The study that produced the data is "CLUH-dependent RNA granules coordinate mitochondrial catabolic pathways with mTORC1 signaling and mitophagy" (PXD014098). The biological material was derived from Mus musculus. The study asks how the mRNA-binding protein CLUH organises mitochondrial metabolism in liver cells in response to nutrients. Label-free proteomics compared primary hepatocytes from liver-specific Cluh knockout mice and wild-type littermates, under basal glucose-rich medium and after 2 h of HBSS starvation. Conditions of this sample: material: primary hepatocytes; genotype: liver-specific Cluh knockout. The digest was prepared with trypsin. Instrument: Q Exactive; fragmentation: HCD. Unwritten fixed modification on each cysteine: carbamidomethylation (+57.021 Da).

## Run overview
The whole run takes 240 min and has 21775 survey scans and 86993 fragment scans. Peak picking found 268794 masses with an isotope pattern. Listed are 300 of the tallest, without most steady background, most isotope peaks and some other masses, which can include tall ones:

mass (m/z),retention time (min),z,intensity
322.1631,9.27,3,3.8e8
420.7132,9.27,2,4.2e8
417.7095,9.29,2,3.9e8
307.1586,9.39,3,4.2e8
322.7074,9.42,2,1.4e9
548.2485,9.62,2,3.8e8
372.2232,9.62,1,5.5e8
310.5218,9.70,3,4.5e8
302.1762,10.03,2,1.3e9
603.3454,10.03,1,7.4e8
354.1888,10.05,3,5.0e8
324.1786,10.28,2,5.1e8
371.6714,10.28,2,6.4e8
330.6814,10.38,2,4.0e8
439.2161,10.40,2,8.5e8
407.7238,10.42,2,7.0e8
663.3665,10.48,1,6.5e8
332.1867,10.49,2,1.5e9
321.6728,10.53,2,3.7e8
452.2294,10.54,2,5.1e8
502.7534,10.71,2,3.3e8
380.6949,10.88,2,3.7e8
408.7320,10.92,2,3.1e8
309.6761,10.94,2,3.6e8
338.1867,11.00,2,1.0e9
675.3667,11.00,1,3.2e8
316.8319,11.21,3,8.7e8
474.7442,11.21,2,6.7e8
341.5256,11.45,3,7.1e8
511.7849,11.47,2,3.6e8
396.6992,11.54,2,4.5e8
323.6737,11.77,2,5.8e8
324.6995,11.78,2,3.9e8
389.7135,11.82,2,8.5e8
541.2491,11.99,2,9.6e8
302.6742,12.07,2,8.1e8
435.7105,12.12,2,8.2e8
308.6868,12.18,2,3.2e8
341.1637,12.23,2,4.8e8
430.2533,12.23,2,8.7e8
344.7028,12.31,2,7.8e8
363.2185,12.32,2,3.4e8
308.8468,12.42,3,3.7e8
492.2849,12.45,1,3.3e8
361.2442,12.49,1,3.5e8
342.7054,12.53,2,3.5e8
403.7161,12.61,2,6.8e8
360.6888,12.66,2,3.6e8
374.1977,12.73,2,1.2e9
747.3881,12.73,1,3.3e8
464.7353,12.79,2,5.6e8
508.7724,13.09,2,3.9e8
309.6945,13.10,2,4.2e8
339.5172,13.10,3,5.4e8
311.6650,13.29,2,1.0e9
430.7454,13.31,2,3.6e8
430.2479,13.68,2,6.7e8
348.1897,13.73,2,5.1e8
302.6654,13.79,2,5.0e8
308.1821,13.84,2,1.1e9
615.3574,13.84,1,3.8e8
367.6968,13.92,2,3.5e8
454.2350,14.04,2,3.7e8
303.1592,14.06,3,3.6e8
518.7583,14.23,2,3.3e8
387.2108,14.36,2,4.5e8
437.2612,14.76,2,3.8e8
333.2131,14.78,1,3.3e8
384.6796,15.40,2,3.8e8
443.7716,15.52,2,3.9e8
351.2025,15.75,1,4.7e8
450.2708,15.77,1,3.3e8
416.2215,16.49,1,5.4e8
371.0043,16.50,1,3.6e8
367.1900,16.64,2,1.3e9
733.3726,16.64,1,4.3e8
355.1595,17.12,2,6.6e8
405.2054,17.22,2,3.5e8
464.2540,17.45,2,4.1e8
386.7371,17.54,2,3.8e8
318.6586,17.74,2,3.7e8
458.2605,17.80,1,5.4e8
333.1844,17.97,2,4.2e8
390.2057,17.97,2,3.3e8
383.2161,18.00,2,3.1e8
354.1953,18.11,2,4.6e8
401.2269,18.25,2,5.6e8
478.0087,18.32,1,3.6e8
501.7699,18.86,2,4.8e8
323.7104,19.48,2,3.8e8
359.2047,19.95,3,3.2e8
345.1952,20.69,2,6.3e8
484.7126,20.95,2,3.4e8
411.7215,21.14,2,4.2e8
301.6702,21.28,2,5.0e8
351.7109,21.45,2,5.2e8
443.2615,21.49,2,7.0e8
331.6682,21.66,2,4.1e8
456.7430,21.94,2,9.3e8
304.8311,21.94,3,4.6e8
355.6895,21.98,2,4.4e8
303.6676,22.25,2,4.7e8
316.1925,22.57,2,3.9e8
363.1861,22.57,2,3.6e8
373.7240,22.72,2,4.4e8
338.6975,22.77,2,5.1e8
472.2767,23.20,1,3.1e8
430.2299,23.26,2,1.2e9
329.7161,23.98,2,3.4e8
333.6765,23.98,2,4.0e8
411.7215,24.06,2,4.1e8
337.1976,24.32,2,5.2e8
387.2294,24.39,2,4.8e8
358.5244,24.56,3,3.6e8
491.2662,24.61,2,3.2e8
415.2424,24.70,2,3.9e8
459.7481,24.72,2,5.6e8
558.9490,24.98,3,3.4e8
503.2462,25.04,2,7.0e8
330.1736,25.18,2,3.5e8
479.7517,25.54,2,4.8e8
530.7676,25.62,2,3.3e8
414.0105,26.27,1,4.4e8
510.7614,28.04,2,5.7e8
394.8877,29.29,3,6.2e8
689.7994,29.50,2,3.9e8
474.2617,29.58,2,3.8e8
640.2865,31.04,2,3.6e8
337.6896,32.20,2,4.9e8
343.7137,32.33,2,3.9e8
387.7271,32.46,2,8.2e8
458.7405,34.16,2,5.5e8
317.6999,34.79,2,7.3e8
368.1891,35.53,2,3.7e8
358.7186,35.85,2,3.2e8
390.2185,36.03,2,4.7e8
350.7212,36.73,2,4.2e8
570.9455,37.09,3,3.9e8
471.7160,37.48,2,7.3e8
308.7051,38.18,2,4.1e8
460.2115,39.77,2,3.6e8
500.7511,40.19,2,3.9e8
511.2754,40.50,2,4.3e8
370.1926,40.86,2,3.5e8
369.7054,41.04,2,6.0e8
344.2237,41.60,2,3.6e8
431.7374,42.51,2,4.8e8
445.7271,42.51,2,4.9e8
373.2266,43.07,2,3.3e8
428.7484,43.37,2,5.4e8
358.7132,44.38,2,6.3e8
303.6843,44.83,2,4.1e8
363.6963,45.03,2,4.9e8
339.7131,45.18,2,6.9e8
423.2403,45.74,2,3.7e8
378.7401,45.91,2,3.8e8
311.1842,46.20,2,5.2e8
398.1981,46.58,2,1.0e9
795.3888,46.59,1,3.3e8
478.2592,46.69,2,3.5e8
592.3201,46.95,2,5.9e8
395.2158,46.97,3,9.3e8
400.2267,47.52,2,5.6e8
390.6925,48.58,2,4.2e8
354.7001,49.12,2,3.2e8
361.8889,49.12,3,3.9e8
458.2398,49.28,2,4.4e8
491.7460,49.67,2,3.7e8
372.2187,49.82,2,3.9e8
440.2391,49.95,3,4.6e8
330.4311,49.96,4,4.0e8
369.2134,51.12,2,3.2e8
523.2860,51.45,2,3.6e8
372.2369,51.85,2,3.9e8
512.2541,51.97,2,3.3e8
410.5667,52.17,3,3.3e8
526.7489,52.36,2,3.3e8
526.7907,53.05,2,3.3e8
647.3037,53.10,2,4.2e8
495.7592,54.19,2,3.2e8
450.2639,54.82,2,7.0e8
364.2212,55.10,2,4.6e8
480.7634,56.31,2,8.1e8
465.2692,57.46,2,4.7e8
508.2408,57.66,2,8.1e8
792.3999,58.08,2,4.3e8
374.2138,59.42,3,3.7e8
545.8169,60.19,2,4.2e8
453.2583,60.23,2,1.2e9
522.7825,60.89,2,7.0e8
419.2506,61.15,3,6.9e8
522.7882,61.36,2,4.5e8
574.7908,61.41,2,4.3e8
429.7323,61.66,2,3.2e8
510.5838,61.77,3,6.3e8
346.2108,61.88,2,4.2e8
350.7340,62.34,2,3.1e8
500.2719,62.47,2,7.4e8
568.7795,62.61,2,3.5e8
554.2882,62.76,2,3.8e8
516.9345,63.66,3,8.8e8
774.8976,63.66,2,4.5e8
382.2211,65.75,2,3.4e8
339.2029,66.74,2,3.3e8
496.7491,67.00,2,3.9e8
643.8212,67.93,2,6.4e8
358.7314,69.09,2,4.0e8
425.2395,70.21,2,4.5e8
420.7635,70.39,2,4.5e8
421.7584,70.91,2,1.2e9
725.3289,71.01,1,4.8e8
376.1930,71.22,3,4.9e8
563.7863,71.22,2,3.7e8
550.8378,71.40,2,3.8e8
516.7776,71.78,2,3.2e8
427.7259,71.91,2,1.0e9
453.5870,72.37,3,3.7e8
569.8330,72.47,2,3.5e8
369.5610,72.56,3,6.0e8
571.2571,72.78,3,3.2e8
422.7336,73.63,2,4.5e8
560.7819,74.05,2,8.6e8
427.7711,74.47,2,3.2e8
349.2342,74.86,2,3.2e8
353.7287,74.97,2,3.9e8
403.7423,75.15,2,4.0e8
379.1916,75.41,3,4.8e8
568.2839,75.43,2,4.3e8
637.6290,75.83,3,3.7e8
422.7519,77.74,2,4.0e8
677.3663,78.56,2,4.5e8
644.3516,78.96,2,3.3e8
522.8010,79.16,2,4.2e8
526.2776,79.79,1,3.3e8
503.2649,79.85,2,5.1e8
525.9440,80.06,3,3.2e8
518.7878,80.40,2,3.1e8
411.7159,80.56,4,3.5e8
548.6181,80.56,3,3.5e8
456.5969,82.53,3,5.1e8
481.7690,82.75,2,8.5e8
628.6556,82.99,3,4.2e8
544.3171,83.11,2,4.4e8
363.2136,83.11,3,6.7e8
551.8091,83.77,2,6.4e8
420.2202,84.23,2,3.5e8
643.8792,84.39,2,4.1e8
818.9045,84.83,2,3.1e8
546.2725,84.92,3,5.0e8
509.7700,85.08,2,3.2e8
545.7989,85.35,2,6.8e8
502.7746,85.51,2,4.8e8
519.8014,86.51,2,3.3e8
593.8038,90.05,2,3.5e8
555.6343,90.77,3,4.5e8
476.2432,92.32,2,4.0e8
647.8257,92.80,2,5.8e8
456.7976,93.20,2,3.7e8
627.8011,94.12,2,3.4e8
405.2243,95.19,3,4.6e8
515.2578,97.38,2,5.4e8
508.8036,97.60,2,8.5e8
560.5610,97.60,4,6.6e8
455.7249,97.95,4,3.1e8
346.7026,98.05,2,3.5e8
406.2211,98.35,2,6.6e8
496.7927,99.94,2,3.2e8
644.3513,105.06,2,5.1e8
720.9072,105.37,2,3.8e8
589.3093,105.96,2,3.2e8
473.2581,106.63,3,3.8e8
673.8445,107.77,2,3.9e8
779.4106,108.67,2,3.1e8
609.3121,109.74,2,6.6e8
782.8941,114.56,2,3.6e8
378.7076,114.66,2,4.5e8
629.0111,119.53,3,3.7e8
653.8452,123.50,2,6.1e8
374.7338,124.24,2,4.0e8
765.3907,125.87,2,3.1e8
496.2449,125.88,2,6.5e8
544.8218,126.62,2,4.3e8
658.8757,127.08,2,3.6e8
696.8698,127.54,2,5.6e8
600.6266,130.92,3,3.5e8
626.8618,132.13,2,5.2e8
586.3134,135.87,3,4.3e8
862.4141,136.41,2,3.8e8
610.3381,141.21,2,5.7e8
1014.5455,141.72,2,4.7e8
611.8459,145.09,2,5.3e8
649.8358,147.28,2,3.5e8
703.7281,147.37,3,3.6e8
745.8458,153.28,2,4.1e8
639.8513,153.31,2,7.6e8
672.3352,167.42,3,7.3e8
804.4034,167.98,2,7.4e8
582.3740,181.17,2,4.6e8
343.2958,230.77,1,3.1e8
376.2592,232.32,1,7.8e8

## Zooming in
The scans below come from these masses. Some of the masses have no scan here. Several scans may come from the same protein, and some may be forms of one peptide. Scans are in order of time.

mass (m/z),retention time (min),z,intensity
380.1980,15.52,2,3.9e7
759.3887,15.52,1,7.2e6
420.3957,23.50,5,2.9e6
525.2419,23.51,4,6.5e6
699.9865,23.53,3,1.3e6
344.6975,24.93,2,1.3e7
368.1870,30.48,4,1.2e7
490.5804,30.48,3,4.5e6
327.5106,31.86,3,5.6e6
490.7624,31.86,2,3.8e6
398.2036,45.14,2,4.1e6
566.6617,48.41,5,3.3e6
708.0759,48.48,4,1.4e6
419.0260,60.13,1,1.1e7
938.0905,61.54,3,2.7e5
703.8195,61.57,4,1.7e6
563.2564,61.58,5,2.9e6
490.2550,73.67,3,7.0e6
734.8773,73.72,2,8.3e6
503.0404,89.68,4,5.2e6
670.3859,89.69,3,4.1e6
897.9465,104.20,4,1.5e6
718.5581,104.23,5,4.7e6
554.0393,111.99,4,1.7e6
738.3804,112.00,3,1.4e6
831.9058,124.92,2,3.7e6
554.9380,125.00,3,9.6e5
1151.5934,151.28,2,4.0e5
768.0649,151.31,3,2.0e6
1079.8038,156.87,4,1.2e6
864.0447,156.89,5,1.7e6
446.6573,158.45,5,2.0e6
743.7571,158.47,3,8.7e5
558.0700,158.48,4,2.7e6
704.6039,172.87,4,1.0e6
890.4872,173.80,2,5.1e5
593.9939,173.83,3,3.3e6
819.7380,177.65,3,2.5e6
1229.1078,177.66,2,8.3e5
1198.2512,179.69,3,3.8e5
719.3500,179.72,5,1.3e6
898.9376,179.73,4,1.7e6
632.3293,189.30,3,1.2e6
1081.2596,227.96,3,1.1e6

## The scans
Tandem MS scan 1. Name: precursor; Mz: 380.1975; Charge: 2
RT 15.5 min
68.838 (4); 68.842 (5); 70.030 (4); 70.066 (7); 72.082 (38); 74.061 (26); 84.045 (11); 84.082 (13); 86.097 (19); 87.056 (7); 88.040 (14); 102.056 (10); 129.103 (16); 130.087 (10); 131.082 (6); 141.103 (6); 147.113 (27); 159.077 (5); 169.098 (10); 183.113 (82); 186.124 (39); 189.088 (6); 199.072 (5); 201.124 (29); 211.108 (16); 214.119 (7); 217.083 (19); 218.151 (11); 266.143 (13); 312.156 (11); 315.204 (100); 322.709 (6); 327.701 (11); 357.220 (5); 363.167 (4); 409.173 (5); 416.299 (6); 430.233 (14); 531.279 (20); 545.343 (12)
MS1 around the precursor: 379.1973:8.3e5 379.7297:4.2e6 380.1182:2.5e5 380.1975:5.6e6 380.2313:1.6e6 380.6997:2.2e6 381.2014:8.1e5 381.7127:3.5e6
First choice: EVTDPAK
Posterior probability: 99%
Protein: Alpha-2-HS-glycoprotein (Ahsg, P29699)
Assignments: y1 (147.113) | y2 (218.151) | y3 (315.204) | y4 (430.233) | y5 (531.279) | y5^2+ (266.143) | y1-H2O (129.103) | y1-NH3 (130.087) | b2-H2O (211.108) | b3-H2O (312.156) | a1 (102.056) | a2 (201.124) | int PA-CO (141.103) | int PA (169.098) | int TD-CO (189.088) | int TD-H2O (199.072) | int TD (217.083) | imm. P (70.066) | imm. V (72.082) | imm. T (74.061) | imm. E-H2O (84.045) | imm. K-NH3 (84.082) | imm. D (88.040)

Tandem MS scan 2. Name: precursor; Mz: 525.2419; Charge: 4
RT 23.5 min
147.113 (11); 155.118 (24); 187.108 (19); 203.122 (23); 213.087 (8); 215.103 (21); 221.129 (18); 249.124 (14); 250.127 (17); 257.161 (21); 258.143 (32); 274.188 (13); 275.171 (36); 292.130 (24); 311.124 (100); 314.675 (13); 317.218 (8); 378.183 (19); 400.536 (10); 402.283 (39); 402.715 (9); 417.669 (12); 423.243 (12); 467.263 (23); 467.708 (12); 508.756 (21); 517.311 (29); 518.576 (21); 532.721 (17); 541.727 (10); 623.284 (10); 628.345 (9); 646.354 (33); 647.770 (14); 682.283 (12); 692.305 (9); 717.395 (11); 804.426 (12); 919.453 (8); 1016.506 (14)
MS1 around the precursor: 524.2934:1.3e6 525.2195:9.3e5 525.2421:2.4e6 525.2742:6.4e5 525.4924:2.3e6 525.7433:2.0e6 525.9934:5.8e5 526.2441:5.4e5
First choice: VMHTQCHSTPDSAEDVRK
Posterior probability: 99%
Protein: Alpha-2-HS-glycoprotein (Ahsg, P29699)
Assignments: y1 (147.113) | y3 (402.283) | y4 (517.311) | y5 (646.354) | y6 (717.395) | y7 (804.426) | y7^2+ (402.715) | y8 (919.453) | y9 (1016.506) | y9^2+ (508.756) | y16^3+ (623.284) | b9^2+ (541.727) | b11^2+ (647.770) | y5-H2O (628.345) | y5-H2O^2+ (314.675) | b9-H2O^2+ (532.721) | b12-H2O^2+ (682.283) | a2 (203.122)

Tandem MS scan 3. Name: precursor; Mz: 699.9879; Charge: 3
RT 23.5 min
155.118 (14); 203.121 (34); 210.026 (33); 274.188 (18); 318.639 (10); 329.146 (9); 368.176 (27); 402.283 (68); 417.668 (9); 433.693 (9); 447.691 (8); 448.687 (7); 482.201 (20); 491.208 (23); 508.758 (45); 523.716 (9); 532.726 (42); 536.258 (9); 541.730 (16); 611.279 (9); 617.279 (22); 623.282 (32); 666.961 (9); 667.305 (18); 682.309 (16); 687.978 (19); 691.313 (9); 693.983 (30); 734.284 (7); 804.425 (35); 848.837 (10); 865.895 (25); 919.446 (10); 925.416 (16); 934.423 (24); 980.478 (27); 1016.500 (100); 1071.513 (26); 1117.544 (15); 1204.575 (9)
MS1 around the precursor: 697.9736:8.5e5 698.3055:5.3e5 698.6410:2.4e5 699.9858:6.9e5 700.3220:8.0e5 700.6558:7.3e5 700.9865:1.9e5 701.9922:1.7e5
The same neutral mass as scan 2, at another charge and at about the same time. Recurring here: that scan's b9^2+, y3, y7, y8, y9, y9^2+ and y16^3+.
First choice: VMHTQCHSTPDSAEDVRK
Posterior probability: 90%
Protein: Alpha-2-HS-glycoprotein (Ahsg, P29699)
Assignments: y3 (402.283) | y7 (804.425) | y8 (919.446) | y9 (1016.500) | y9^2+ (508.758) | y10 (1117.544) | y11 (1204.575) | y15^2+ (865.895) | y16^2+ (934.423) | y16^3+ (623.282) | y17^3+ (666.961) | b3 (368.176) | b7^2+ (447.691) | b8^2+ (491.208) | b9^2+ (541.730) | b15^2+ (848.837) | y16-H2O^2+ (925.416) | b8-H2O^2+ (482.201) | b9-H2O^2+ (532.726) | a2 (203.121) | parent-H2O^3+ (693.983)

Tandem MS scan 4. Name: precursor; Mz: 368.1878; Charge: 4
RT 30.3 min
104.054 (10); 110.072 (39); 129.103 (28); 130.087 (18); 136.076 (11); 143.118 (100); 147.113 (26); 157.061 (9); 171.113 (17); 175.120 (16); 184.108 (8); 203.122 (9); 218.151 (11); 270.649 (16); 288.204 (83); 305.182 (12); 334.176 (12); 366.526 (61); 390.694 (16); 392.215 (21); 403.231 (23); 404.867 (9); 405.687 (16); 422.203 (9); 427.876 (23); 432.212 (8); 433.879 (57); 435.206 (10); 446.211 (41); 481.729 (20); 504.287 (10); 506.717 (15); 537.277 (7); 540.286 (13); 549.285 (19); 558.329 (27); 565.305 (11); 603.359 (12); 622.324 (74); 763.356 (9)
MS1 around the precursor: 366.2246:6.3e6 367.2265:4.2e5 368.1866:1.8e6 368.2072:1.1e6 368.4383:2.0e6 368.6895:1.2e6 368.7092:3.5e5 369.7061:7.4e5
First choice: GLSDHRTYHDLR
Posterior probability: 99%
Protein: Alpha-2-HS-glycoprotein (Ahsg, P29699)
Assignments: y1 (175.120) | y2 (288.204) | y3 (403.231) | y4 (540.286) | y4^2+ (270.649) | y8^2+ (549.285) | y8^3+ (366.526) | y9^3+ (404.867) | y10^3+ (433.879) | b2 (171.113) | a2 (143.118) | imm. H (110.072) | imm. Y (136.076)

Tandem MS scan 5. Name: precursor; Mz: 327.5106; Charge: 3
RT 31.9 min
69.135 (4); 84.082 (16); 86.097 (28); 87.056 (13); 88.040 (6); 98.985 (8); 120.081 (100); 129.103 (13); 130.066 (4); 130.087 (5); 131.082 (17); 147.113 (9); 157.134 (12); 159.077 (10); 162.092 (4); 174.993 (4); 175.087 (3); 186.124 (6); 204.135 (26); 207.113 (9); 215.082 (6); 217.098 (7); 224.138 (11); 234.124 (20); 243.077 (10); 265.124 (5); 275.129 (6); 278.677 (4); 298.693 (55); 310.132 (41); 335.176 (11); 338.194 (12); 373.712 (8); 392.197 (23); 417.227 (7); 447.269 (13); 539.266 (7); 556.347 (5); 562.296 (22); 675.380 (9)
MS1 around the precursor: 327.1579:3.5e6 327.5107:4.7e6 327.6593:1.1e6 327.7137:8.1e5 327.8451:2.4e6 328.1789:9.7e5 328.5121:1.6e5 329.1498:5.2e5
First choice: FSALDSRGK
Posterior probability: 99%
Protein: UDP-glucose:glycoprotein glucosyltransferase 1 (Uggt1, Q6P5E4)
Assignments: y1 (147.113) | y2 (204.135) | y4 (447.269) | y4^2+ (224.138) | y5 (562.296) | y6 (675.380) | y6^2+ (338.194) | y7^2+ (373.712) | y8^2+ (417.227) | y1-H2O (129.103) | y1-NH3 (130.087) | y2-H2O (186.124) | b2-H2O (217.098) | a2 (207.113) | int SA-CO (131.082) | int SA (159.077) | imm. K-NH3 (84.082) | imm. L/I (86.097) | imm. D (88.040) | imm. F (120.081)

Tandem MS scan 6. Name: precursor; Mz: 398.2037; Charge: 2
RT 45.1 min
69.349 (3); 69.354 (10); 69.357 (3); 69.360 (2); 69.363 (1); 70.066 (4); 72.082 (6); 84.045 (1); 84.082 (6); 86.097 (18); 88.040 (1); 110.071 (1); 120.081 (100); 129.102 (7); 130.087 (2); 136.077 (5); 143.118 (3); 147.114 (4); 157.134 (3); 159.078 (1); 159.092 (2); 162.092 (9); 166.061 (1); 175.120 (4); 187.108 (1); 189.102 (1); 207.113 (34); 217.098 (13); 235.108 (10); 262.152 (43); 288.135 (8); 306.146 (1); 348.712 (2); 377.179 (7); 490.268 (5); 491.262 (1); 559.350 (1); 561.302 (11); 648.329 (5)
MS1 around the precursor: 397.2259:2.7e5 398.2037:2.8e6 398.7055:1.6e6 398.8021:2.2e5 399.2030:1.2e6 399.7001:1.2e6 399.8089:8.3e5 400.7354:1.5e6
Compared with scan 5, this peptide measures about 185.12 Da lighter. Moved by the same mass: scan 5's y4 to 262.152 (y2 here), y5 to 377.179 (y3 here), y6 to 490.268 (y4 here).
First choice: FSALDSR
Posterior probability: 99%
Protein: UDP-glucose:glycoprotein glucosyltransferase 1 (Uggt1, Q6P5E4)
Assignments: y1 (175.120) | y2 (262.152) | y3 (377.179) | y4 (490.268) | y5 (561.302) | y6 (648.329) | b2 (235.108) | b3 (306.146) | b2-H2O (217.098) | b3-H2O (288.135) | a2 (207.113) | int SA (159.078) | imm. L/I (86.097) | imm. D (88.040) | imm. F (120.081)

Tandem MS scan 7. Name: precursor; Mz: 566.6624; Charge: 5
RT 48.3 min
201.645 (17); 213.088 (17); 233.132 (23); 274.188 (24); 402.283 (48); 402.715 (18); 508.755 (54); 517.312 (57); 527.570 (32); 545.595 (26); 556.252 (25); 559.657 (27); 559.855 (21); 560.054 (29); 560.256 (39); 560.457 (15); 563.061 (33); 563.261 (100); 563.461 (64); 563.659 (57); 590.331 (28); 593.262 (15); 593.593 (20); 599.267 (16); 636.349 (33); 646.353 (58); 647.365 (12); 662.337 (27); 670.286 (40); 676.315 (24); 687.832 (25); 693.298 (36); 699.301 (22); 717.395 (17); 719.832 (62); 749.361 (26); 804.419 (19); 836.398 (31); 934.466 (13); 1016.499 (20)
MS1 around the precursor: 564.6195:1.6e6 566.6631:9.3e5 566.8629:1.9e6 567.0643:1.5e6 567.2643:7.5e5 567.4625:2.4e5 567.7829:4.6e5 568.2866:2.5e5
Against scan 3, this peptide measures about 731.33 Da heavier. Recurring here: that scan's y3, y7, y9 and y9^2+.
First choice: QDGQFRVMHTQCHSTPDSAEDVRK
Posterior probability: 90%
Protein: Alpha-2-HS-glycoprotein (Ahsg, P29699)
Assignments: y3 (402.283) | y3^2+ (201.645) | y4 (517.312) | y5 (646.353) | y6 (717.395) | y7 (804.419) | y7^2+ (402.715) | y9 (1016.499) | y9^2+ (508.755) | parent-H2O^5+ (563.061) | parent-NH3^5+ (563.261) | parent-NH3^5+ 13C (563.461) | parent-NH3^5+ 13C2 (563.659)

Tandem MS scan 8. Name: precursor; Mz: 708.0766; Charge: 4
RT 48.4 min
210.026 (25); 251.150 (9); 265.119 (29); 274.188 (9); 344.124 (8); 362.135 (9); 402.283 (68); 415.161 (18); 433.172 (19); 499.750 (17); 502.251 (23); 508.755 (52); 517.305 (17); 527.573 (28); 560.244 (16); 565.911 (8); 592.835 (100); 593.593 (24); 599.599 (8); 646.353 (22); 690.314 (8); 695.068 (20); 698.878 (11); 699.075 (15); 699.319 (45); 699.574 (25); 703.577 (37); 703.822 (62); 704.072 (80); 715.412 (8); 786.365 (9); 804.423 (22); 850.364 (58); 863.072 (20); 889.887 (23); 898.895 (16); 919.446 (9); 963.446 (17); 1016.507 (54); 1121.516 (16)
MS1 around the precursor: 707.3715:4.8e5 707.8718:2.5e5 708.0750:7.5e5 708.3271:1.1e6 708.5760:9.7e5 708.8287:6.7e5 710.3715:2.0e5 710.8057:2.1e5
The same neutral mass as scan 7, at another charge and at about the same time. Recurring here: that scan's y3, y4, y5, y7, y9 and y9^2+.
First choice: QDGQFRVMHTQCHSTPDSAEDVRK
Posterior probability: 90%
Protein: Alpha-2-HS-glycoprotein (Ahsg, P29699)
Assignments: y3 (402.283) | y4 (517.305) | y5 (646.353) | y7 (804.423) | y8 (919.446) | y9 (1016.507) | y9^2+ (508.755) | y9-H2O^2+ (499.750) | parent-H2O^4+ (703.577) | parent-NH3^4+ (703.822) | parent-NH3^4+ 13C (704.072)

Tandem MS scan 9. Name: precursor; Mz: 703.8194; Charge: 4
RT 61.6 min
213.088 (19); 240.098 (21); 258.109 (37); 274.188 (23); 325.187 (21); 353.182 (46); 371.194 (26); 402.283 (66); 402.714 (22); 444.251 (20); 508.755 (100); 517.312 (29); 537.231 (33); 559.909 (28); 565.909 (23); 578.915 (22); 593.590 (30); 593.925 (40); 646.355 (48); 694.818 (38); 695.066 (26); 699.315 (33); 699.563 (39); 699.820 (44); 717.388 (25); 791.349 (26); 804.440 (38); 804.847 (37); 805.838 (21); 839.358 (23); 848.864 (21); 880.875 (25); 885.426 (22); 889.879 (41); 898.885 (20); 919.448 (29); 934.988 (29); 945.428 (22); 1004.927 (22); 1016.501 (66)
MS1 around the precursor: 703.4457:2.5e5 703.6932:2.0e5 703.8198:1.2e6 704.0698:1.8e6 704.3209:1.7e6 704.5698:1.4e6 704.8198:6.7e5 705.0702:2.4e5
Compared with scan 7, this peptide measures about 17.03 Da lighter. The peaks in common include scan 7's y3, y4, y5, y6, y7^2+, y9 and y9^2+.
First choice: [Gln->pyro-Glu]-QDGQFRVMHTQCHSTPDSAEDVRK
Posterior probability: 90%
Protein: Alpha-2-HS-glycoprotein (Ahsg, P29699)
Assignments: y3 (402.283) | y4 (517.312) | y5 (646.355) | y6 (717.388) | y7^2+ (402.714) | y8 (919.448) | y9 (1016.501) | y9^2+ (508.755) | b8 (945.428) | b13^2+ (804.847) | b14^3+ (565.909) | b15^2+ (898.885) | b17^2+ (1004.927) | b14-H2O^2+ (839.358) | b15-H2O^2+ (889.879) | parent-H2O^4+ (699.315) | parent-NH3^4+ (699.563) | int PD (213.088) | parent-NH3^4+ 13C (699.820)

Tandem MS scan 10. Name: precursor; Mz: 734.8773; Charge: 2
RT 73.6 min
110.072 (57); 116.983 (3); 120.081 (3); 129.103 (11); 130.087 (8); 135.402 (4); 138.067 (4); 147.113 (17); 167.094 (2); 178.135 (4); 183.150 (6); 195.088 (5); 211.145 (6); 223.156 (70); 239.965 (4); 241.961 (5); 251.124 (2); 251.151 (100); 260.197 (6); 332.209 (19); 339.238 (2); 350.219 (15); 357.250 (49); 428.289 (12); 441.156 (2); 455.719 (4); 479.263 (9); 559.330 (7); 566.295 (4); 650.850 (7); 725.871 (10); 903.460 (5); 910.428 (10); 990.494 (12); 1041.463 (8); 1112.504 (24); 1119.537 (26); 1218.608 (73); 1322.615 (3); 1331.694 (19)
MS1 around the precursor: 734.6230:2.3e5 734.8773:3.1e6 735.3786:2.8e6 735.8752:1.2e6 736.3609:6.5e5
First choice: HLVESTNEMAPLK
Posterior probability: 99%
Protein: UDP-glucose:glycoprotein glucosyltransferase 1 (Uggt1, Q6P5E4)
Assignments: y1 (147.113) | y2 (260.197) | y3 (357.250) | y4 (428.289) | y5 (559.330) | y8 (903.460) | y9 (990.494) | y10 (1119.537) | y11 (1218.608) | y12 (1331.694) | b2 (251.151) | b3 (350.219) | b4 (479.263) | b5 (566.295) | b8 (910.428) | b8^2+ (455.719) | b9 (1041.463) | b10 (1112.504) | y1-H2O (129.103) | y1-NH3 (130.087) | y3-H2O (339.238) | b3-H2O (332.209) | a2 (223.156) | parent-H2O^2+ (725.871) | int PL-CO (183.150) | int PL (211.145) | imm. H (110.072)

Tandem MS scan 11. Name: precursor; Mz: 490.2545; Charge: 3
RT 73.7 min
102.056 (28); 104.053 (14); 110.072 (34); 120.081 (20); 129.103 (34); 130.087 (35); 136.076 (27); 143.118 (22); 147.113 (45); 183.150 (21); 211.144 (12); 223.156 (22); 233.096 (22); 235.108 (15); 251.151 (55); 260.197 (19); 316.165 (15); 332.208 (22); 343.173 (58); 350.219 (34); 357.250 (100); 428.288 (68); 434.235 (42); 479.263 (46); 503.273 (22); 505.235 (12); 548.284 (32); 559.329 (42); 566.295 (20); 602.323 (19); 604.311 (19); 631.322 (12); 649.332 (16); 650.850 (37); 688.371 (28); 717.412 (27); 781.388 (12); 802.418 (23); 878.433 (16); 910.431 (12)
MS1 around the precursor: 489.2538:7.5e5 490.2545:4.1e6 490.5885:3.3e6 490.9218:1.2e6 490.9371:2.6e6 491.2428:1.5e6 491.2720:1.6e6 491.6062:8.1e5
Same neutral mass as scan 10, in a different charge state and at about the same time. Shared peaks include scan 10's b4, b5, b8, y1, y2, y3, y4 and y5.
First choice: HLVESTNEMAPLK
Posterior probability: 99%
Protein: UDP-glucose:glycoprotein glucosyltransferase 1 (Uggt1, Q6P5E4)
Assignments: y1 (147.113) | y2 (260.197) | y3 (357.250) | y4 (428.288) | y5 (559.329) | y6 (688.371) | y7 (802.418) | b2 (251.151) | b3 (350.219) | b4 (479.263) | b5 (566.295) | b7 (781.388) | b8 (910.431) | y1-H2O (129.103) | y1-NH3 (130.087) | b3-H2O (332.208) | b5-H2O (548.284) | b6-H2O (649.332) | a2 (223.156) | int PL-CO (183.150) | int PL (211.144) | imm. E (102.056) | imm. M (104.053) | imm. H (110.072)

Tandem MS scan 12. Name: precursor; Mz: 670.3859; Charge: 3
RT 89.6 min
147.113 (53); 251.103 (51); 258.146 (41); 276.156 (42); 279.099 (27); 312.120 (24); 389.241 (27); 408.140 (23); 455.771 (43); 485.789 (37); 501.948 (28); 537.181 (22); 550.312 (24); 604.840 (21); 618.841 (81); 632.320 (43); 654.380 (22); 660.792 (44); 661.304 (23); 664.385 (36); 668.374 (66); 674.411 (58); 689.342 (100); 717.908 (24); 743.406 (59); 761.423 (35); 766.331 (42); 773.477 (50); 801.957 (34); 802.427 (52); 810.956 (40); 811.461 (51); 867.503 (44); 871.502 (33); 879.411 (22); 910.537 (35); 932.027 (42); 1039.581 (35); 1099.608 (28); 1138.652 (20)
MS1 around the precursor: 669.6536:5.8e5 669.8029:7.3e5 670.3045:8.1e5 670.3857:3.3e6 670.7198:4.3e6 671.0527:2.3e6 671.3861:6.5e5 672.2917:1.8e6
First choice: VRTGETVKVEHVVSVLEK
Posterior probability: 99%
Protein: UDP-glucose:glycoprotein glucosyltransferase 1 (Uggt1, Q6P5E4)
Assignments: y1 (147.113) | y2 (276.156) | y3 (389.241) | y6 (674.411) | y7 (773.477) | y8 (910.537) | y8^2+ (455.771) | y9 (1039.581) | y10 (1138.652) | b7 (743.406) | b8 (871.502) | b9^2+ (485.789) | b10 (1099.608) | b10^2+ (550.312) | b11^2+ (618.841) | b12^2+ (668.374) | b13^2+ (717.908) | b14^2+ (761.423) | b15^2+ (810.956) | b16^2+ (867.503) | b17^2+ (932.027) | y2-H2O (258.146) | b15-H2O^2+ (801.957) | parent-H2O^3+ (664.385) | b15^2+ 13C (811.461)

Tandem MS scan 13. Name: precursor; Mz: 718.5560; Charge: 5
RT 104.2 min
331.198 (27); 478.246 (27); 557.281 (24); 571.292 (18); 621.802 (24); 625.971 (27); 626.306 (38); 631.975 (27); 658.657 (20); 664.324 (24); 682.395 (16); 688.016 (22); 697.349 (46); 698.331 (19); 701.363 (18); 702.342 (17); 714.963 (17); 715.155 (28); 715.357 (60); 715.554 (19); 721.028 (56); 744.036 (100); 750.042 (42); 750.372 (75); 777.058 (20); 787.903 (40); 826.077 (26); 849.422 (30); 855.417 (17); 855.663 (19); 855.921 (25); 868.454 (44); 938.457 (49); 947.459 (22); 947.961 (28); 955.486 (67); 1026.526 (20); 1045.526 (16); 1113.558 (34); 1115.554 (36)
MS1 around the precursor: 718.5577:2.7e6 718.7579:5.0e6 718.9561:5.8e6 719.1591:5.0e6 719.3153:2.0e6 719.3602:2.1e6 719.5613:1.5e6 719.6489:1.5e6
First choice: GLSDHRTYHDLRHAFSPVASVESASGETLHSPK
Posterior probability: 90%
Protein: Alpha-2-HS-glycoprotein (Ahsg, P29699)
Assignments: y3 (331.198) | y6 (682.395) | y8 (868.454) | y9 (955.486) | y9^2+ (478.246) | y10 (1026.526) | y11 (1113.558) | y11^2+ (557.281) | y12^2+ (621.802) | y15^2+ (750.372) | b16^2+ (947.459) | b16^3+ (631.975) | b17^3+ (664.324) | b18^2+ (1045.526) | b18^3+ (697.349) | b19^3+ (721.028) | b20^3+ (750.042) | b22^3+ (826.077) | y9-NH3 (938.457) | b20-H2O^2+ (1115.554) | parent-H2O^5+ (714.963) | parent-NH3^5+ (715.155) | parent-NH3^5+ 13C (715.357) | parent-NH3^5+ 13C2 (715.554) | b16^2+ 13C (947.961)

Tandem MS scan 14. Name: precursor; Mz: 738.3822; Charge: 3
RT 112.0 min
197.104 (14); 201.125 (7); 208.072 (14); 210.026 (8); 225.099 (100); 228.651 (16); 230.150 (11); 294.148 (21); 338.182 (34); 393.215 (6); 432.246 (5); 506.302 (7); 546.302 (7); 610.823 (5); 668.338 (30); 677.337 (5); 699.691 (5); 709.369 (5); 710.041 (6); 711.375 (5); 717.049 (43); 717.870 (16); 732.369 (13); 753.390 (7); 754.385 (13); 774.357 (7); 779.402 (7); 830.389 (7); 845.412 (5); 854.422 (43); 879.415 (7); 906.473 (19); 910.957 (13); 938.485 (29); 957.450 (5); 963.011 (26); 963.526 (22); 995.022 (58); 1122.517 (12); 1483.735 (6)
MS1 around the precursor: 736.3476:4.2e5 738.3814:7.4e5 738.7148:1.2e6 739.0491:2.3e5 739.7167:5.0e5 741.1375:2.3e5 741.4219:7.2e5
First choice: SHIQQLRVEEDVASDLVM[Oxidation]K
Posterior probability: 99%
Protein: UDP-glucose:glycoprotein glucosyltransferase 1 (Uggt1, Q6P5E4)
Assignments: y2 (294.148) | y3 (393.215) | y4 (506.302) | y7 (779.402) | y16^2+ (938.485) | y17^2+ (995.022) | b2 (225.099) | b3 (338.182) | b7^2+ (432.246) | b9^2+ (546.302) | b10^2+ (610.823) | b11^2+ (668.338) | b12^2+ (717.870) | b13^2+ (753.390) | b15^2+ (854.422) | b16^2+ (910.957) | y2-CH4SO (230.150) | b12-NH3^2+ (709.369) | b15-H2O^2+ (845.412) | a2 (197.104) | parent-CH4SO^3+ (717.049) | parent-H2O^3+ (732.369)

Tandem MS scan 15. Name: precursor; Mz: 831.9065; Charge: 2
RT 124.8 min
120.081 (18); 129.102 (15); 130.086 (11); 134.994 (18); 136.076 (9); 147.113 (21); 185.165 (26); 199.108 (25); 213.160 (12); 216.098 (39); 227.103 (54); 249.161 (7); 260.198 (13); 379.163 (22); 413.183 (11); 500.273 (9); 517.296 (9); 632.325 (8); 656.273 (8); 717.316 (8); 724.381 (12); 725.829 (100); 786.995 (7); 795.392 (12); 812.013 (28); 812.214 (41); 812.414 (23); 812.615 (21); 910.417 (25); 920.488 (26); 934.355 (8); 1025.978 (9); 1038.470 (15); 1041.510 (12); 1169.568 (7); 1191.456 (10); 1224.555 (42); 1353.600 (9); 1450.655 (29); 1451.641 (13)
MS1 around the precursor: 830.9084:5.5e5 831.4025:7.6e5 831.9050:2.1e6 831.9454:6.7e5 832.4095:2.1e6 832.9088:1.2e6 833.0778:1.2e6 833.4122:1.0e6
First choice: IVPEWQDYDQEIK
Posterior probability: 99%
Protein: UDP-glucose:glycoprotein glucosyltransferase 1 (Uggt1, Q6P5E4)
Assignments: y1 (147.113) | y2 (260.198) | y4 (517.296) | y5 (632.325) | y6 (795.392) | y7 (910.417) | y8 (1038.470) | y9 (1224.555) | y10 (1353.600) | y11 (1450.655) | y11^2+ (725.829) | b2 (213.160) | y1-H2O (129.102) | y1-NH3 (130.086) | y4-NH3 (500.273) | y11-NH3^2+ (717.316) | a2 (185.165) | int PE-CO (199.108) | int PE (227.103) | int PEW (413.183) | int PEWQD (656.273) | imm. Y (136.076)

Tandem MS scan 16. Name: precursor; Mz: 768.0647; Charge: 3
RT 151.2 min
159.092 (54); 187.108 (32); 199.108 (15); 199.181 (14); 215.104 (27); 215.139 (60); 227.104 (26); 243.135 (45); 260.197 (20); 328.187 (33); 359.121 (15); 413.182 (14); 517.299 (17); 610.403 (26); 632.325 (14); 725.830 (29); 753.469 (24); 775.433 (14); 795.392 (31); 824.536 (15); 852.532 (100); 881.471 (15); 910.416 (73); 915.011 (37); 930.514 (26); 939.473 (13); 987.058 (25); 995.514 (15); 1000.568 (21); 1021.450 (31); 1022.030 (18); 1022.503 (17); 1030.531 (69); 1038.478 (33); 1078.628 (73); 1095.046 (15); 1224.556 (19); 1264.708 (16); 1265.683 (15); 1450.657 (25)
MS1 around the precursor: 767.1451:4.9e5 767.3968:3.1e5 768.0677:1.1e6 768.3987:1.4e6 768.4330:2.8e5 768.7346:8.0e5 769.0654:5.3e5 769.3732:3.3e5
Against scan 15, the neutral mass is about 639.37 Da heavier. Shared peaks include scan 15's y4, y5, y6, y7, y8, y9, y11 and y11^2+. Moved by the same mass: scan 15's b2 to 852.532 (b8 here).
First choice: LEAAVRIVPEWQDYDQEIK
Posterior probability: 99%
Protein: UDP-glucose:glycoprotein glucosyltransferase 1 (Uggt1, Q6P5E4)
Assignments: y2 (260.197) | y4 (517.299) | y5 (632.325) | y6 (795.392) | y7 (910.416) | y8 (1038.478) | y9 (1224.556) | y11 (1450.657) | y11^2+ (725.830) | y17^2+ (1030.531) | y18^2+ (1095.046) | b2 (243.135) | b7 (753.469) | b8 (852.532) | b10 (1078.628) | b11 (1264.708) | y8-NH3 (1021.450) | a2 (215.139) | a8 (824.536) | int PE-CO (199.108) | int PE (227.104) | int PEW (413.182) | imm. W (159.092)

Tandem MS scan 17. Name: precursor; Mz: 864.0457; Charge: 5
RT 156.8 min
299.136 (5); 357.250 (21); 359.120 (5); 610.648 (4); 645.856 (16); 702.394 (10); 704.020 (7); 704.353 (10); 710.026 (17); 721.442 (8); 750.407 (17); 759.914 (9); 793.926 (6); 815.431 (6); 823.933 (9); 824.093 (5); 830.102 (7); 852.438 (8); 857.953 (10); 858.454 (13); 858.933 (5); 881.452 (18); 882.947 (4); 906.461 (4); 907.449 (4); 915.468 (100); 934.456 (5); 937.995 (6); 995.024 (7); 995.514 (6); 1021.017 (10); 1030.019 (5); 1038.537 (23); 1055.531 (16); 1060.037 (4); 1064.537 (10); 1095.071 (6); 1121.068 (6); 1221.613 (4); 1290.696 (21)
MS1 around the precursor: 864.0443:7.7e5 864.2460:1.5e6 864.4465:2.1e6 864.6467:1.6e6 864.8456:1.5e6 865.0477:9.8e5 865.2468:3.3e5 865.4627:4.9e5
First choice: IAAGDRLRGQYQGLSQDPNSLSNLDQDLPNNMIHQVPIK
Posterior probability: 90%
Protein: UDP-glucose:glycoprotein glucosyltransferase 1 (Uggt1, Q6P5E4)
Assignments: y3 (357.250) | y6 (721.442) | y11 (1290.696) | y11^2+ (645.856) | y12^2+ (702.394) | y13^2+ (759.914) | y14^2+ (823.933) | y15^2+ (881.452) | y16^2+ (937.995) | y17^2+ (995.024) | y18^2+ (1038.537) | y19^2+ (1095.071) | b14^2+ (750.407) | b15^2+ (793.926) | b16^2+ (857.953) | b17^2+ (915.468) | b17^3+ (610.648) | b19^2+ (1021.017) | b20^2+ (1064.537) | b20^3+ (710.026) | b21^2+ (1121.068) | b23^2+ (1221.613) | b24^3+ (852.438) | y14-NH3^2+ (815.431) | y18-NH3^2+ (1030.019) | b17-H2O^2+ (906.461) | b20-H2O^2+ (1055.531) | int PNS (299.136) | int DQD (359.120) | b16^2+ 13C (858.454)

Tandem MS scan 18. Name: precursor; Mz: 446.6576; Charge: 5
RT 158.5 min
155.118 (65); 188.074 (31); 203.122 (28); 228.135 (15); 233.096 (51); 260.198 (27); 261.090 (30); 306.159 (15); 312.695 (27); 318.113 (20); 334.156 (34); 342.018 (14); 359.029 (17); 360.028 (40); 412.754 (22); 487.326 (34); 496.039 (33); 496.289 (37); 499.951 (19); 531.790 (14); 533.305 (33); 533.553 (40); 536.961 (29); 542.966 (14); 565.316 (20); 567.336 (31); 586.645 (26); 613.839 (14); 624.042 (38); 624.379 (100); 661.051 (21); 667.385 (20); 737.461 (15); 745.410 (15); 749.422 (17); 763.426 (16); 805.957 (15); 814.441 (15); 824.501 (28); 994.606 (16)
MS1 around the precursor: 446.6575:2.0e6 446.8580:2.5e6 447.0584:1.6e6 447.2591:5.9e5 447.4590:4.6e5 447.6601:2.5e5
First choice: VMEGLHRLGIEGLSLHNILK
Posterior probability: 90%
Protein: UDP-glucose:glycoprotein glucosyltransferase 1 (Uggt1, Q6P5E4)
Assignments: y2 (260.198) | y4 (487.326) | y5 (624.379) | y5^2+ (312.695) | y6 (737.461) | y7 (824.501) | y7^2+ (412.754) | y9 (994.606) | y15^3+ (567.336) | y17^3+ (624.042) | a2 (203.122) | int MEG (318.113)

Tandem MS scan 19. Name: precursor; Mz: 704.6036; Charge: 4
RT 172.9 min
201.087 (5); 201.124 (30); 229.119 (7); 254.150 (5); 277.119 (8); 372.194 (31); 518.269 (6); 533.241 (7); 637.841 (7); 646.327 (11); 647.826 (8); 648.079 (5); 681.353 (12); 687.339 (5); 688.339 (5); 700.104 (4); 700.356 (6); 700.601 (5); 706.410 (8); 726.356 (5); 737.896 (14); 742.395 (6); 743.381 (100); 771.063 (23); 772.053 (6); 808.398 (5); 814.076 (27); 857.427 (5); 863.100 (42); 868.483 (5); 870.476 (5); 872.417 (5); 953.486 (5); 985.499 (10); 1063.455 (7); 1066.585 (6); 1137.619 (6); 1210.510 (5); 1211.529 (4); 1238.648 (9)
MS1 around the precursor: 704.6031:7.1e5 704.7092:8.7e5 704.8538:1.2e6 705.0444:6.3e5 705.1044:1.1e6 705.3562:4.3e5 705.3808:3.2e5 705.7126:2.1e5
First choice: EVFESSRMDFILSHALYCRDVLK
Posterior probability: 90%
Protein: UDP-glucose:glycoprotein glucosyltransferase 1 (Uggt1, Q6P5E4)
Assignments: y7 (953.486) | y8 (1066.585) | y9 (1137.619) | y10^2+ (637.841) | y11^2+ (681.353) | y12^2+ (737.896) | y19^3+ (771.063) | y20^3+ (814.076) | y21^3+ (863.100) | b2 (229.119) | b9-H2O (1063.455) | b10-H2O (1210.510) | a2 (201.124) | parent-H2O^4+ (700.104) | parent-NH3^4+ (700.356) | int FE (277.119) | parent-NH3^4+ 13C (700.601)

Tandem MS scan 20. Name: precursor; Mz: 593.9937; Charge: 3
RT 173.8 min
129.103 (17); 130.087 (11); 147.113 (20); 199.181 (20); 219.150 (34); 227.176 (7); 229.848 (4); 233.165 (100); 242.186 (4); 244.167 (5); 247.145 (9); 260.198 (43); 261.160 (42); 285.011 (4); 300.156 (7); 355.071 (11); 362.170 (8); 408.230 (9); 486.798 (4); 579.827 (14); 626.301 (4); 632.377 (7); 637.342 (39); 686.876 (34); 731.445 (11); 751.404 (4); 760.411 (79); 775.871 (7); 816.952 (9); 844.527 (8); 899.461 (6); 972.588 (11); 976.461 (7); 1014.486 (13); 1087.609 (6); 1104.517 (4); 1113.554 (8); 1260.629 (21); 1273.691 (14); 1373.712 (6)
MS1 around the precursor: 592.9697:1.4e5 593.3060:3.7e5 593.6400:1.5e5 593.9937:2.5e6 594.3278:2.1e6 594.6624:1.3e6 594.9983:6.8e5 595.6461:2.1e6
First choice: FLFVDADQIVRTDLK
Posterior probability: 99%
Protein: UDP-glucose:glycoprotein glucosyltransferase 1 (Uggt1, Q6P5E4)
Assignments: y1 (147.113) | y2 (260.198) | y5 (632.377) | y6 (731.445) | y7 (844.527) | y8 (972.588) | y8^2+ (486.798) | y9 (1087.609) | y10^2+ (579.827) | y11 (1273.691) | y11^2+ (637.342) | y12^2+ (686.876) | y13^2+ (760.411) | y14^2+ (816.952) | b2 (261.160) | b3 (408.230) | y1-H2O (129.103) | y1-NH3 (130.087) | y2-H2O (242.186) | y13-H2O^2+ (751.404) | a2 (233.165) | int FV-CO (219.150) | int FV (247.145) | int FVD (362.170)

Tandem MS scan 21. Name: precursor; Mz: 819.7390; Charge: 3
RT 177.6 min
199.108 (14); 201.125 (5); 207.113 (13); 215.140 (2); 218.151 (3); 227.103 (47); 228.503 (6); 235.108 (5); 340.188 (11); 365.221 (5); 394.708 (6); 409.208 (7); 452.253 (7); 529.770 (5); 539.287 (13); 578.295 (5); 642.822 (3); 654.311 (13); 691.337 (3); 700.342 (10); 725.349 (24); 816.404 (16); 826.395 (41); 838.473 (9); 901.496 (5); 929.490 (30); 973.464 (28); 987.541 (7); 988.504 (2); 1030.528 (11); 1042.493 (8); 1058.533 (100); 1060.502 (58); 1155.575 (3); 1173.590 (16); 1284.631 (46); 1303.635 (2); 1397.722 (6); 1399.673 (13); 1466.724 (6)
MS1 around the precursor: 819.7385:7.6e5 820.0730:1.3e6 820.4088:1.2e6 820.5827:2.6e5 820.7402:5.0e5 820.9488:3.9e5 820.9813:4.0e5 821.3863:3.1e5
First choice: SFYRYVLEPEISFTADSSFAK
Posterior probability: 99%
Protein: UDP-glucose:glycoprotein glucosyltransferase 1 (Uggt1, Q6P5E4)
Assignments: y2 (218.151) | y3 (365.221) | y4 (452.253) | y5 (539.287) | y6 (654.311) | y7 (725.349) | y8 (826.395) | y9 (973.464) | y10 (1060.502) | y11 (1173.590) | y13 (1399.673) | y13^2+ (700.342) | y18^2+ (1030.528) | b2 (235.108) | b6 (816.404) | b7 (929.490) | b8 (1058.533) | b8^2+ (529.770) | b9 (1155.575) | b9^2+ (578.295) | b10 (1284.631) | b10^2+ (642.822) | b11 (1397.722) | y2-NH3 (201.125) | y10-H2O (1042.493) | y13-H2O^2+ (691.337) | b12-H2O (1466.724) | a2 (207.113) | a7 (901.496) | int EP-CO (199.108) | int EP (227.103) | int LEP (340.188)

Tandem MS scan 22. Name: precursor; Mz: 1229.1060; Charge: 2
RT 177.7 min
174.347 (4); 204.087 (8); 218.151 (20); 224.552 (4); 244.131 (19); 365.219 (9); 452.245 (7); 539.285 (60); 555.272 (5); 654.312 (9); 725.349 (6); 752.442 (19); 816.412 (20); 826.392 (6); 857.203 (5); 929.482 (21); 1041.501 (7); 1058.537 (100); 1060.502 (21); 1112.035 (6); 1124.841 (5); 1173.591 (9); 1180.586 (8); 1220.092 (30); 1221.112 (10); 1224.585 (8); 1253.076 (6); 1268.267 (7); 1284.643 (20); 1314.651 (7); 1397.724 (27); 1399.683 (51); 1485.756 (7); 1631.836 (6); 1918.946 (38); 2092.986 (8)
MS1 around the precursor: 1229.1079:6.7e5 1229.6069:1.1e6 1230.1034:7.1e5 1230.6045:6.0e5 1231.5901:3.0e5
Same neutral mass as scan 21, at another charge and at about the same time. The peaks in common include scan 21's y4, y5, y6, y7, y8, y10, y11 and y13.
First choice: SFYRYVLEPEISFTADSSFAK
Posterior probability: 99%
Protein: UDP-glucose:glycoprotein glucosyltransferase 1 (Uggt1, Q6P5E4)
Assignments: y2 (218.151) | y3 (365.219) | y4 (452.245) | y5 (539.285) | y6 (654.312) | y7 (725.349) | y8 (826.392) | y10 (1060.502) | y11 (1173.591) | y13 (1399.683) | y19^2+ (1112.035) | b6 (816.412) | b7 (929.482) | b8 (1058.537) | b10 (1284.643) | b11 (1397.724) | b13 (1631.836) | b16 (1918.946) | b18 (2092.986) | b8-NH3 (1041.501) | parent-H2O^2+ (1220.092)

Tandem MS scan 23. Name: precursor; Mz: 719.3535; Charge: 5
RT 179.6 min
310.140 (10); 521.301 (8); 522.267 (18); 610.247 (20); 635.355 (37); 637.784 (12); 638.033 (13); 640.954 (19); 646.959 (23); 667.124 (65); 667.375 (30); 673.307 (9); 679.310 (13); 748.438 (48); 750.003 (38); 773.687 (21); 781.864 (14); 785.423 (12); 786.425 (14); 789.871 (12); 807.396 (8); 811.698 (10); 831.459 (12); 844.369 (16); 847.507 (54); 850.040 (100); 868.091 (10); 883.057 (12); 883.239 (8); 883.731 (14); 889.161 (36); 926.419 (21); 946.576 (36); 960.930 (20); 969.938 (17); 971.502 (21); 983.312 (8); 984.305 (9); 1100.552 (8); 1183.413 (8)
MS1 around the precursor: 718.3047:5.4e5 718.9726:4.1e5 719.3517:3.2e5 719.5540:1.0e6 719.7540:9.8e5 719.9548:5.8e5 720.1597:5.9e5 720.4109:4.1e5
First choice: GRSDDIYRIYSHDGTDSPPDANDVVVILNNFK
Posterior probability: 90%
Protein: UDP-glucose:glycoprotein glucosyltransferase 1 (Uggt1, Q6P5E4)
Assignments: y4 (522.267) | y5 (635.355) | y6 (748.438) | y7 (847.507) | y8 (946.576) | b13^2+ (789.871) | b16^2+ (926.419) | b17^2+ (969.938) | b17^3+ (646.959) | b18^3+ (679.310) | b20^3+ (750.003) | b21^3+ (773.687) | b22^3+ (811.698) | b23^3+ (850.040) | b24^3+ (883.057) | b17-H2O^2+ (960.930) | int PPD (310.140) | int PPDAND (610.247)

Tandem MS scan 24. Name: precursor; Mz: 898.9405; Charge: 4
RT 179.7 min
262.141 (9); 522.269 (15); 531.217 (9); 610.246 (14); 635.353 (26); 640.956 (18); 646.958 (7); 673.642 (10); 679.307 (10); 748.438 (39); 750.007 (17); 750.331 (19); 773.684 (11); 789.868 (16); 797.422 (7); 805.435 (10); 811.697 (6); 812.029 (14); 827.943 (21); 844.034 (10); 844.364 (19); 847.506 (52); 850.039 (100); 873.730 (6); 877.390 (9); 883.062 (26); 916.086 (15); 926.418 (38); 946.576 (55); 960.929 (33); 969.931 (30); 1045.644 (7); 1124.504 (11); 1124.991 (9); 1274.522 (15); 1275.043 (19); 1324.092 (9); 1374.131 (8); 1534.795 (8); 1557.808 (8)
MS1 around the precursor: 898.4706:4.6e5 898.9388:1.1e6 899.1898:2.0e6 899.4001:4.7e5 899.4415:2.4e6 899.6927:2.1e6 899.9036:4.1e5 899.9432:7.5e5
The same neutral mass as scan 23, in a different charge state and at about the same time. The peaks in common include that scan's b22^3+, b23^3+, b24^3+, y4, y5, y6, y7 and y8.
First choice: GRSDDIYRIYSHDGTDSPPDANDVVVILNNFK
Posterior probability: 90%
Protein: UDP-glucose:glycoprotein glucosyltransferase 1 (Uggt1, Q6P5E4)
Assignments: y4 (522.269) | y5 (635.353) | y6 (748.438) | y7 (847.506) | y8 (946.576) | y9 (1045.644) | y15^2+ (827.943) | b5 (531.217) | b13^2+ (789.868) | b16^2+ (926.418) | b17^2+ (969.931) | b17^3+ (646.958) | b18^3+ (679.307) | b20^2+ (1124.504) | b20^3+ (750.007) | b21^3+ (773.684) | b22^3+ (811.697) | b23^3+ (850.039) | b24^2+ (1324.092) | b24^3+ (883.062) | b25^3+ (916.086) | b17-H2O^2+ (960.929) | int PPDAND (610.246) | b22^3+ 13C (812.029)

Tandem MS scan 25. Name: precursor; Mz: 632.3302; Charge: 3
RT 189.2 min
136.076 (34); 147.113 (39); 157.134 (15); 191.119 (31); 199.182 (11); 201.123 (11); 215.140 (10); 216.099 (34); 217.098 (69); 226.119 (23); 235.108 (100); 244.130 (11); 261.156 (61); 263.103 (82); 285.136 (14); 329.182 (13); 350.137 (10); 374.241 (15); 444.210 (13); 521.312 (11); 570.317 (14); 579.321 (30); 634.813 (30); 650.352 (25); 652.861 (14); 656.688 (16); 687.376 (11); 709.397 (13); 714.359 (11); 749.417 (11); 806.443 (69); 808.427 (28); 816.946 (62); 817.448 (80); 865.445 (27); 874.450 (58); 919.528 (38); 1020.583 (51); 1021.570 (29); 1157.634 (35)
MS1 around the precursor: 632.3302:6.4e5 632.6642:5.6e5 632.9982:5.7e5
First choice: FDSQLFHTIGVEFLNK
Posterior probability: 99%
Protein: Ras-related protein Rab-9A (Rab9a, Q9R0M6)
Assignments: y1 (147.113) | y2 (261.156) | y3 (374.241) | y4 (521.312) | y5 (650.352) | y6 (749.417) | y7 (806.443) | y8 (919.528) | y9 (1020.583) | y10 (1157.634) | y10^2+ (579.321) | y11^2+ (652.861) | y12^2+ (709.397) | y14^2+ (816.946) | y15^2+ (874.450) | b2 (263.103) | b3 (350.137) | y2-NH3 (244.130) | y10-H2O^2+ (570.317) | y14-NH3^2+ (808.427) | y15-H2O^2+ (865.445) | a2 (235.108) | int TI (215.140) | int SQ (216.099) | int FH (285.136) | int SQL (329.182) | int DSQL (444.210) | y14^2+ 13C (817.448)

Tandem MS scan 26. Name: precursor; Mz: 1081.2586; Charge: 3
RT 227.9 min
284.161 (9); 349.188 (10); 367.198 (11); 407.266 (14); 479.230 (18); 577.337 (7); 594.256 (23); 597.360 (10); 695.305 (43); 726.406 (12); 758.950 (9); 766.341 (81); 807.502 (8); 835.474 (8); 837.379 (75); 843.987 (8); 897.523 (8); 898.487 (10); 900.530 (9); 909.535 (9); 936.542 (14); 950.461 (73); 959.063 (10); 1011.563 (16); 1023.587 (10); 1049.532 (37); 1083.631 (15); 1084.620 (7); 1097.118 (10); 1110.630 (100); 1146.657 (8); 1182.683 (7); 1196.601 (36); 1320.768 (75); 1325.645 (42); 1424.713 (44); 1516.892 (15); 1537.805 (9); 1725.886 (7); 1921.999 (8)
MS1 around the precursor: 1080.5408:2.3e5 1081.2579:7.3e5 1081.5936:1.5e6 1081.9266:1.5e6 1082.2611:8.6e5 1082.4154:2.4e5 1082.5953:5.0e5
First choice: LVEISRAQNVPLPVSTLVEFVIAATDCTAK
Posterior probability: 99%
Protein: Alpha-2-HS-glycoprotein (Ahsg, P29699)
Assignments: y4 (479.230) | y5 (594.256) | y6 (695.305) | y7 (766.341) | y8 (837.379) | y9 (950.461) | y10 (1049.532) | y11 (1196.601) | y12 (1325.645) | y13 (1424.713) | y14 (1537.805) | y16 (1725.886) | y18 (1921.999) | b8 (897.523) | b9 (1011.563) | b10 (1110.630) | b12 (1320.768) | b14 (1516.892) | b14^2+ (758.950) | b17^2+ (909.535) | b18^2+ (959.063) | b19^2+ (1023.587) | b20^2+ (1097.118) | b21^2+ (1146.657) | b16-H2O^2+ (843.987) | b17-H2O^2+ (900.530) | int PVS (284.161) | int VPLP (407.266) | int PVSTLV (597.360)

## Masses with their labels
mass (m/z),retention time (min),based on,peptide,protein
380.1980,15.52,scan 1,EVTDPAK,Ahsg
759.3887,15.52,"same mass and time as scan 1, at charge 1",EVTDPAK,Ahsg
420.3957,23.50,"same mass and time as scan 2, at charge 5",VMHTQCHSTPDSAEDVRK,Ahsg
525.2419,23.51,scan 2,VMHTQCHSTPDSAEDVRK,Ahsg
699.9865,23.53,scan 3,VMHTQCHSTPDSAEDVRK,Ahsg
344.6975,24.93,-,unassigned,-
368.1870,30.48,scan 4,GLSDHRTYHDLR,Ahsg
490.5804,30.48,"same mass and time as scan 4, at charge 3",GLSDHRTYHDLR,Ahsg
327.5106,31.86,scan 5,FSALDSRGK,Uggt1
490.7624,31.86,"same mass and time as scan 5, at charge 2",FSALDSRGK,Uggt1
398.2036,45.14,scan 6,FSALDSR,Uggt1
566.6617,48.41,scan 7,QDGQFRVMHTQCHSTPDSAEDVRK,Ahsg
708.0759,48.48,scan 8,QDGQFRVMHTQCHSTPDSAEDVRK,Ahsg
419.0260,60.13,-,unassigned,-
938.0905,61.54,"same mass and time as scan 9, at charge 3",[Gln->pyro-Glu]-QDGQFRVMHTQCHSTPDSAEDVRK,Ahsg
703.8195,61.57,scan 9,[Gln->pyro-Glu]-QDGQFRVMHTQCHSTPDSAEDVRK,Ahsg
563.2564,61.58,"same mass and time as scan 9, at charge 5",[Gln->pyro-Glu]-QDGQFRVMHTQCHSTPDSAEDVRK,Ahsg
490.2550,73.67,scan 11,HLVESTNEMAPLK,Uggt1
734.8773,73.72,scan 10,HLVESTNEMAPLK,Uggt1
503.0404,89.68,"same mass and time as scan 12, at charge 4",VRTGETVKVEHVVSVLEK,Uggt1
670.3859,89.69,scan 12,VRTGETVKVEHVVSVLEK,Uggt1
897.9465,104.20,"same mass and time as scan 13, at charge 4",GLSDHRTYHDLRHAFSPVASVESASGETLHSPK,Ahsg
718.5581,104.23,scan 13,GLSDHRTYHDLRHAFSPVASVESASGETLHSPK,Ahsg
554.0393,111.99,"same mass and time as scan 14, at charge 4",SHIQQLRVEEDVASDLVM[Oxidation]K,Uggt1
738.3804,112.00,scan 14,SHIQQLRVEEDVASDLVM[Oxidation]K,Uggt1
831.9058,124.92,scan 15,IVPEWQDYDQEIK,Uggt1
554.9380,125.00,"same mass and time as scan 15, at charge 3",IVPEWQDYDQEIK,Uggt1
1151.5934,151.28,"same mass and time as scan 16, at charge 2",LEAAVRIVPEWQDYDQEIK,Uggt1
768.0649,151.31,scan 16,LEAAVRIVPEWQDYDQEIK,Uggt1
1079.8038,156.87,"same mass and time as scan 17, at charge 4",IAAGDRLRGQYQGLSQDPNSLSNLDQDLPNNMIHQVPIK,Uggt1
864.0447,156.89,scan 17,IAAGDRLRGQYQGLSQDPNSLSNLDQDLPNNMIHQVPIK,Uggt1
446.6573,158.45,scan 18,VMEGLHRLGIEGLSLHNILK,Uggt1
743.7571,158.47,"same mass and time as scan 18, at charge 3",VMEGLHRLGIEGLSLHNILK,Uggt1
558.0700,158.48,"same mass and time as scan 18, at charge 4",VMEGLHRLGIEGLSLHNILK,Uggt1
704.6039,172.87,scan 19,EVFESSRMDFILSHALYCRDVLK,Uggt1
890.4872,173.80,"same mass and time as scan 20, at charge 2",FLFVDADQIVRTDLK,Uggt1
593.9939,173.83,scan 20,FLFVDADQIVRTDLK,Uggt1
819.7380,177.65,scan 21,SFYRYVLEPEISFTADSSFAK,Uggt1
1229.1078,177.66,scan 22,SFYRYVLEPEISFTADSSFAK,Uggt1
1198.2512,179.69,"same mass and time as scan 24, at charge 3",GRSDDIYRIYSHDGTDSPPDANDVVVILNNFK,Uggt1
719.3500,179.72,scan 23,GRSDDIYRIYSHDGTDSPPDANDVVVILNNFK,Uggt1
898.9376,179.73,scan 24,GRSDDIYRIYSHDGTDSPPDANDVVVILNNFK,Uggt1
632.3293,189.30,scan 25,FDSQLFHTIGVEFLNK,Rab9a
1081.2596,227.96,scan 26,LVEISRAQNVPLPVSTLVEFVIAATDCTAK,Ahsg

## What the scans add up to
- Scans 1, 2, 3, 4, 7, 8, 9, 13 and 26: 6 peptides of Alpha-2-HS-glycoprotein (Ahsg, P29699). These scans cover residues 121-144, 182-218 and 290-322 of its 345 residues.
- Scans 5, 6, 10, 11, 12, 14, 15, 16, 17, 18, 19, 20, 21, 22, 23 and 24: 13 peptides of UDP-glucose:glycoprotein glucosyltransferase 1 (Uggt1, Q6P5E4). These scans cover residues 307-319, 420-439, 578-595, 723-731, 863-885, 931-949, 1035-1055, 1170-1201, 1354-1368, 1428-1466 and 1503-1521 of its 1551 residues.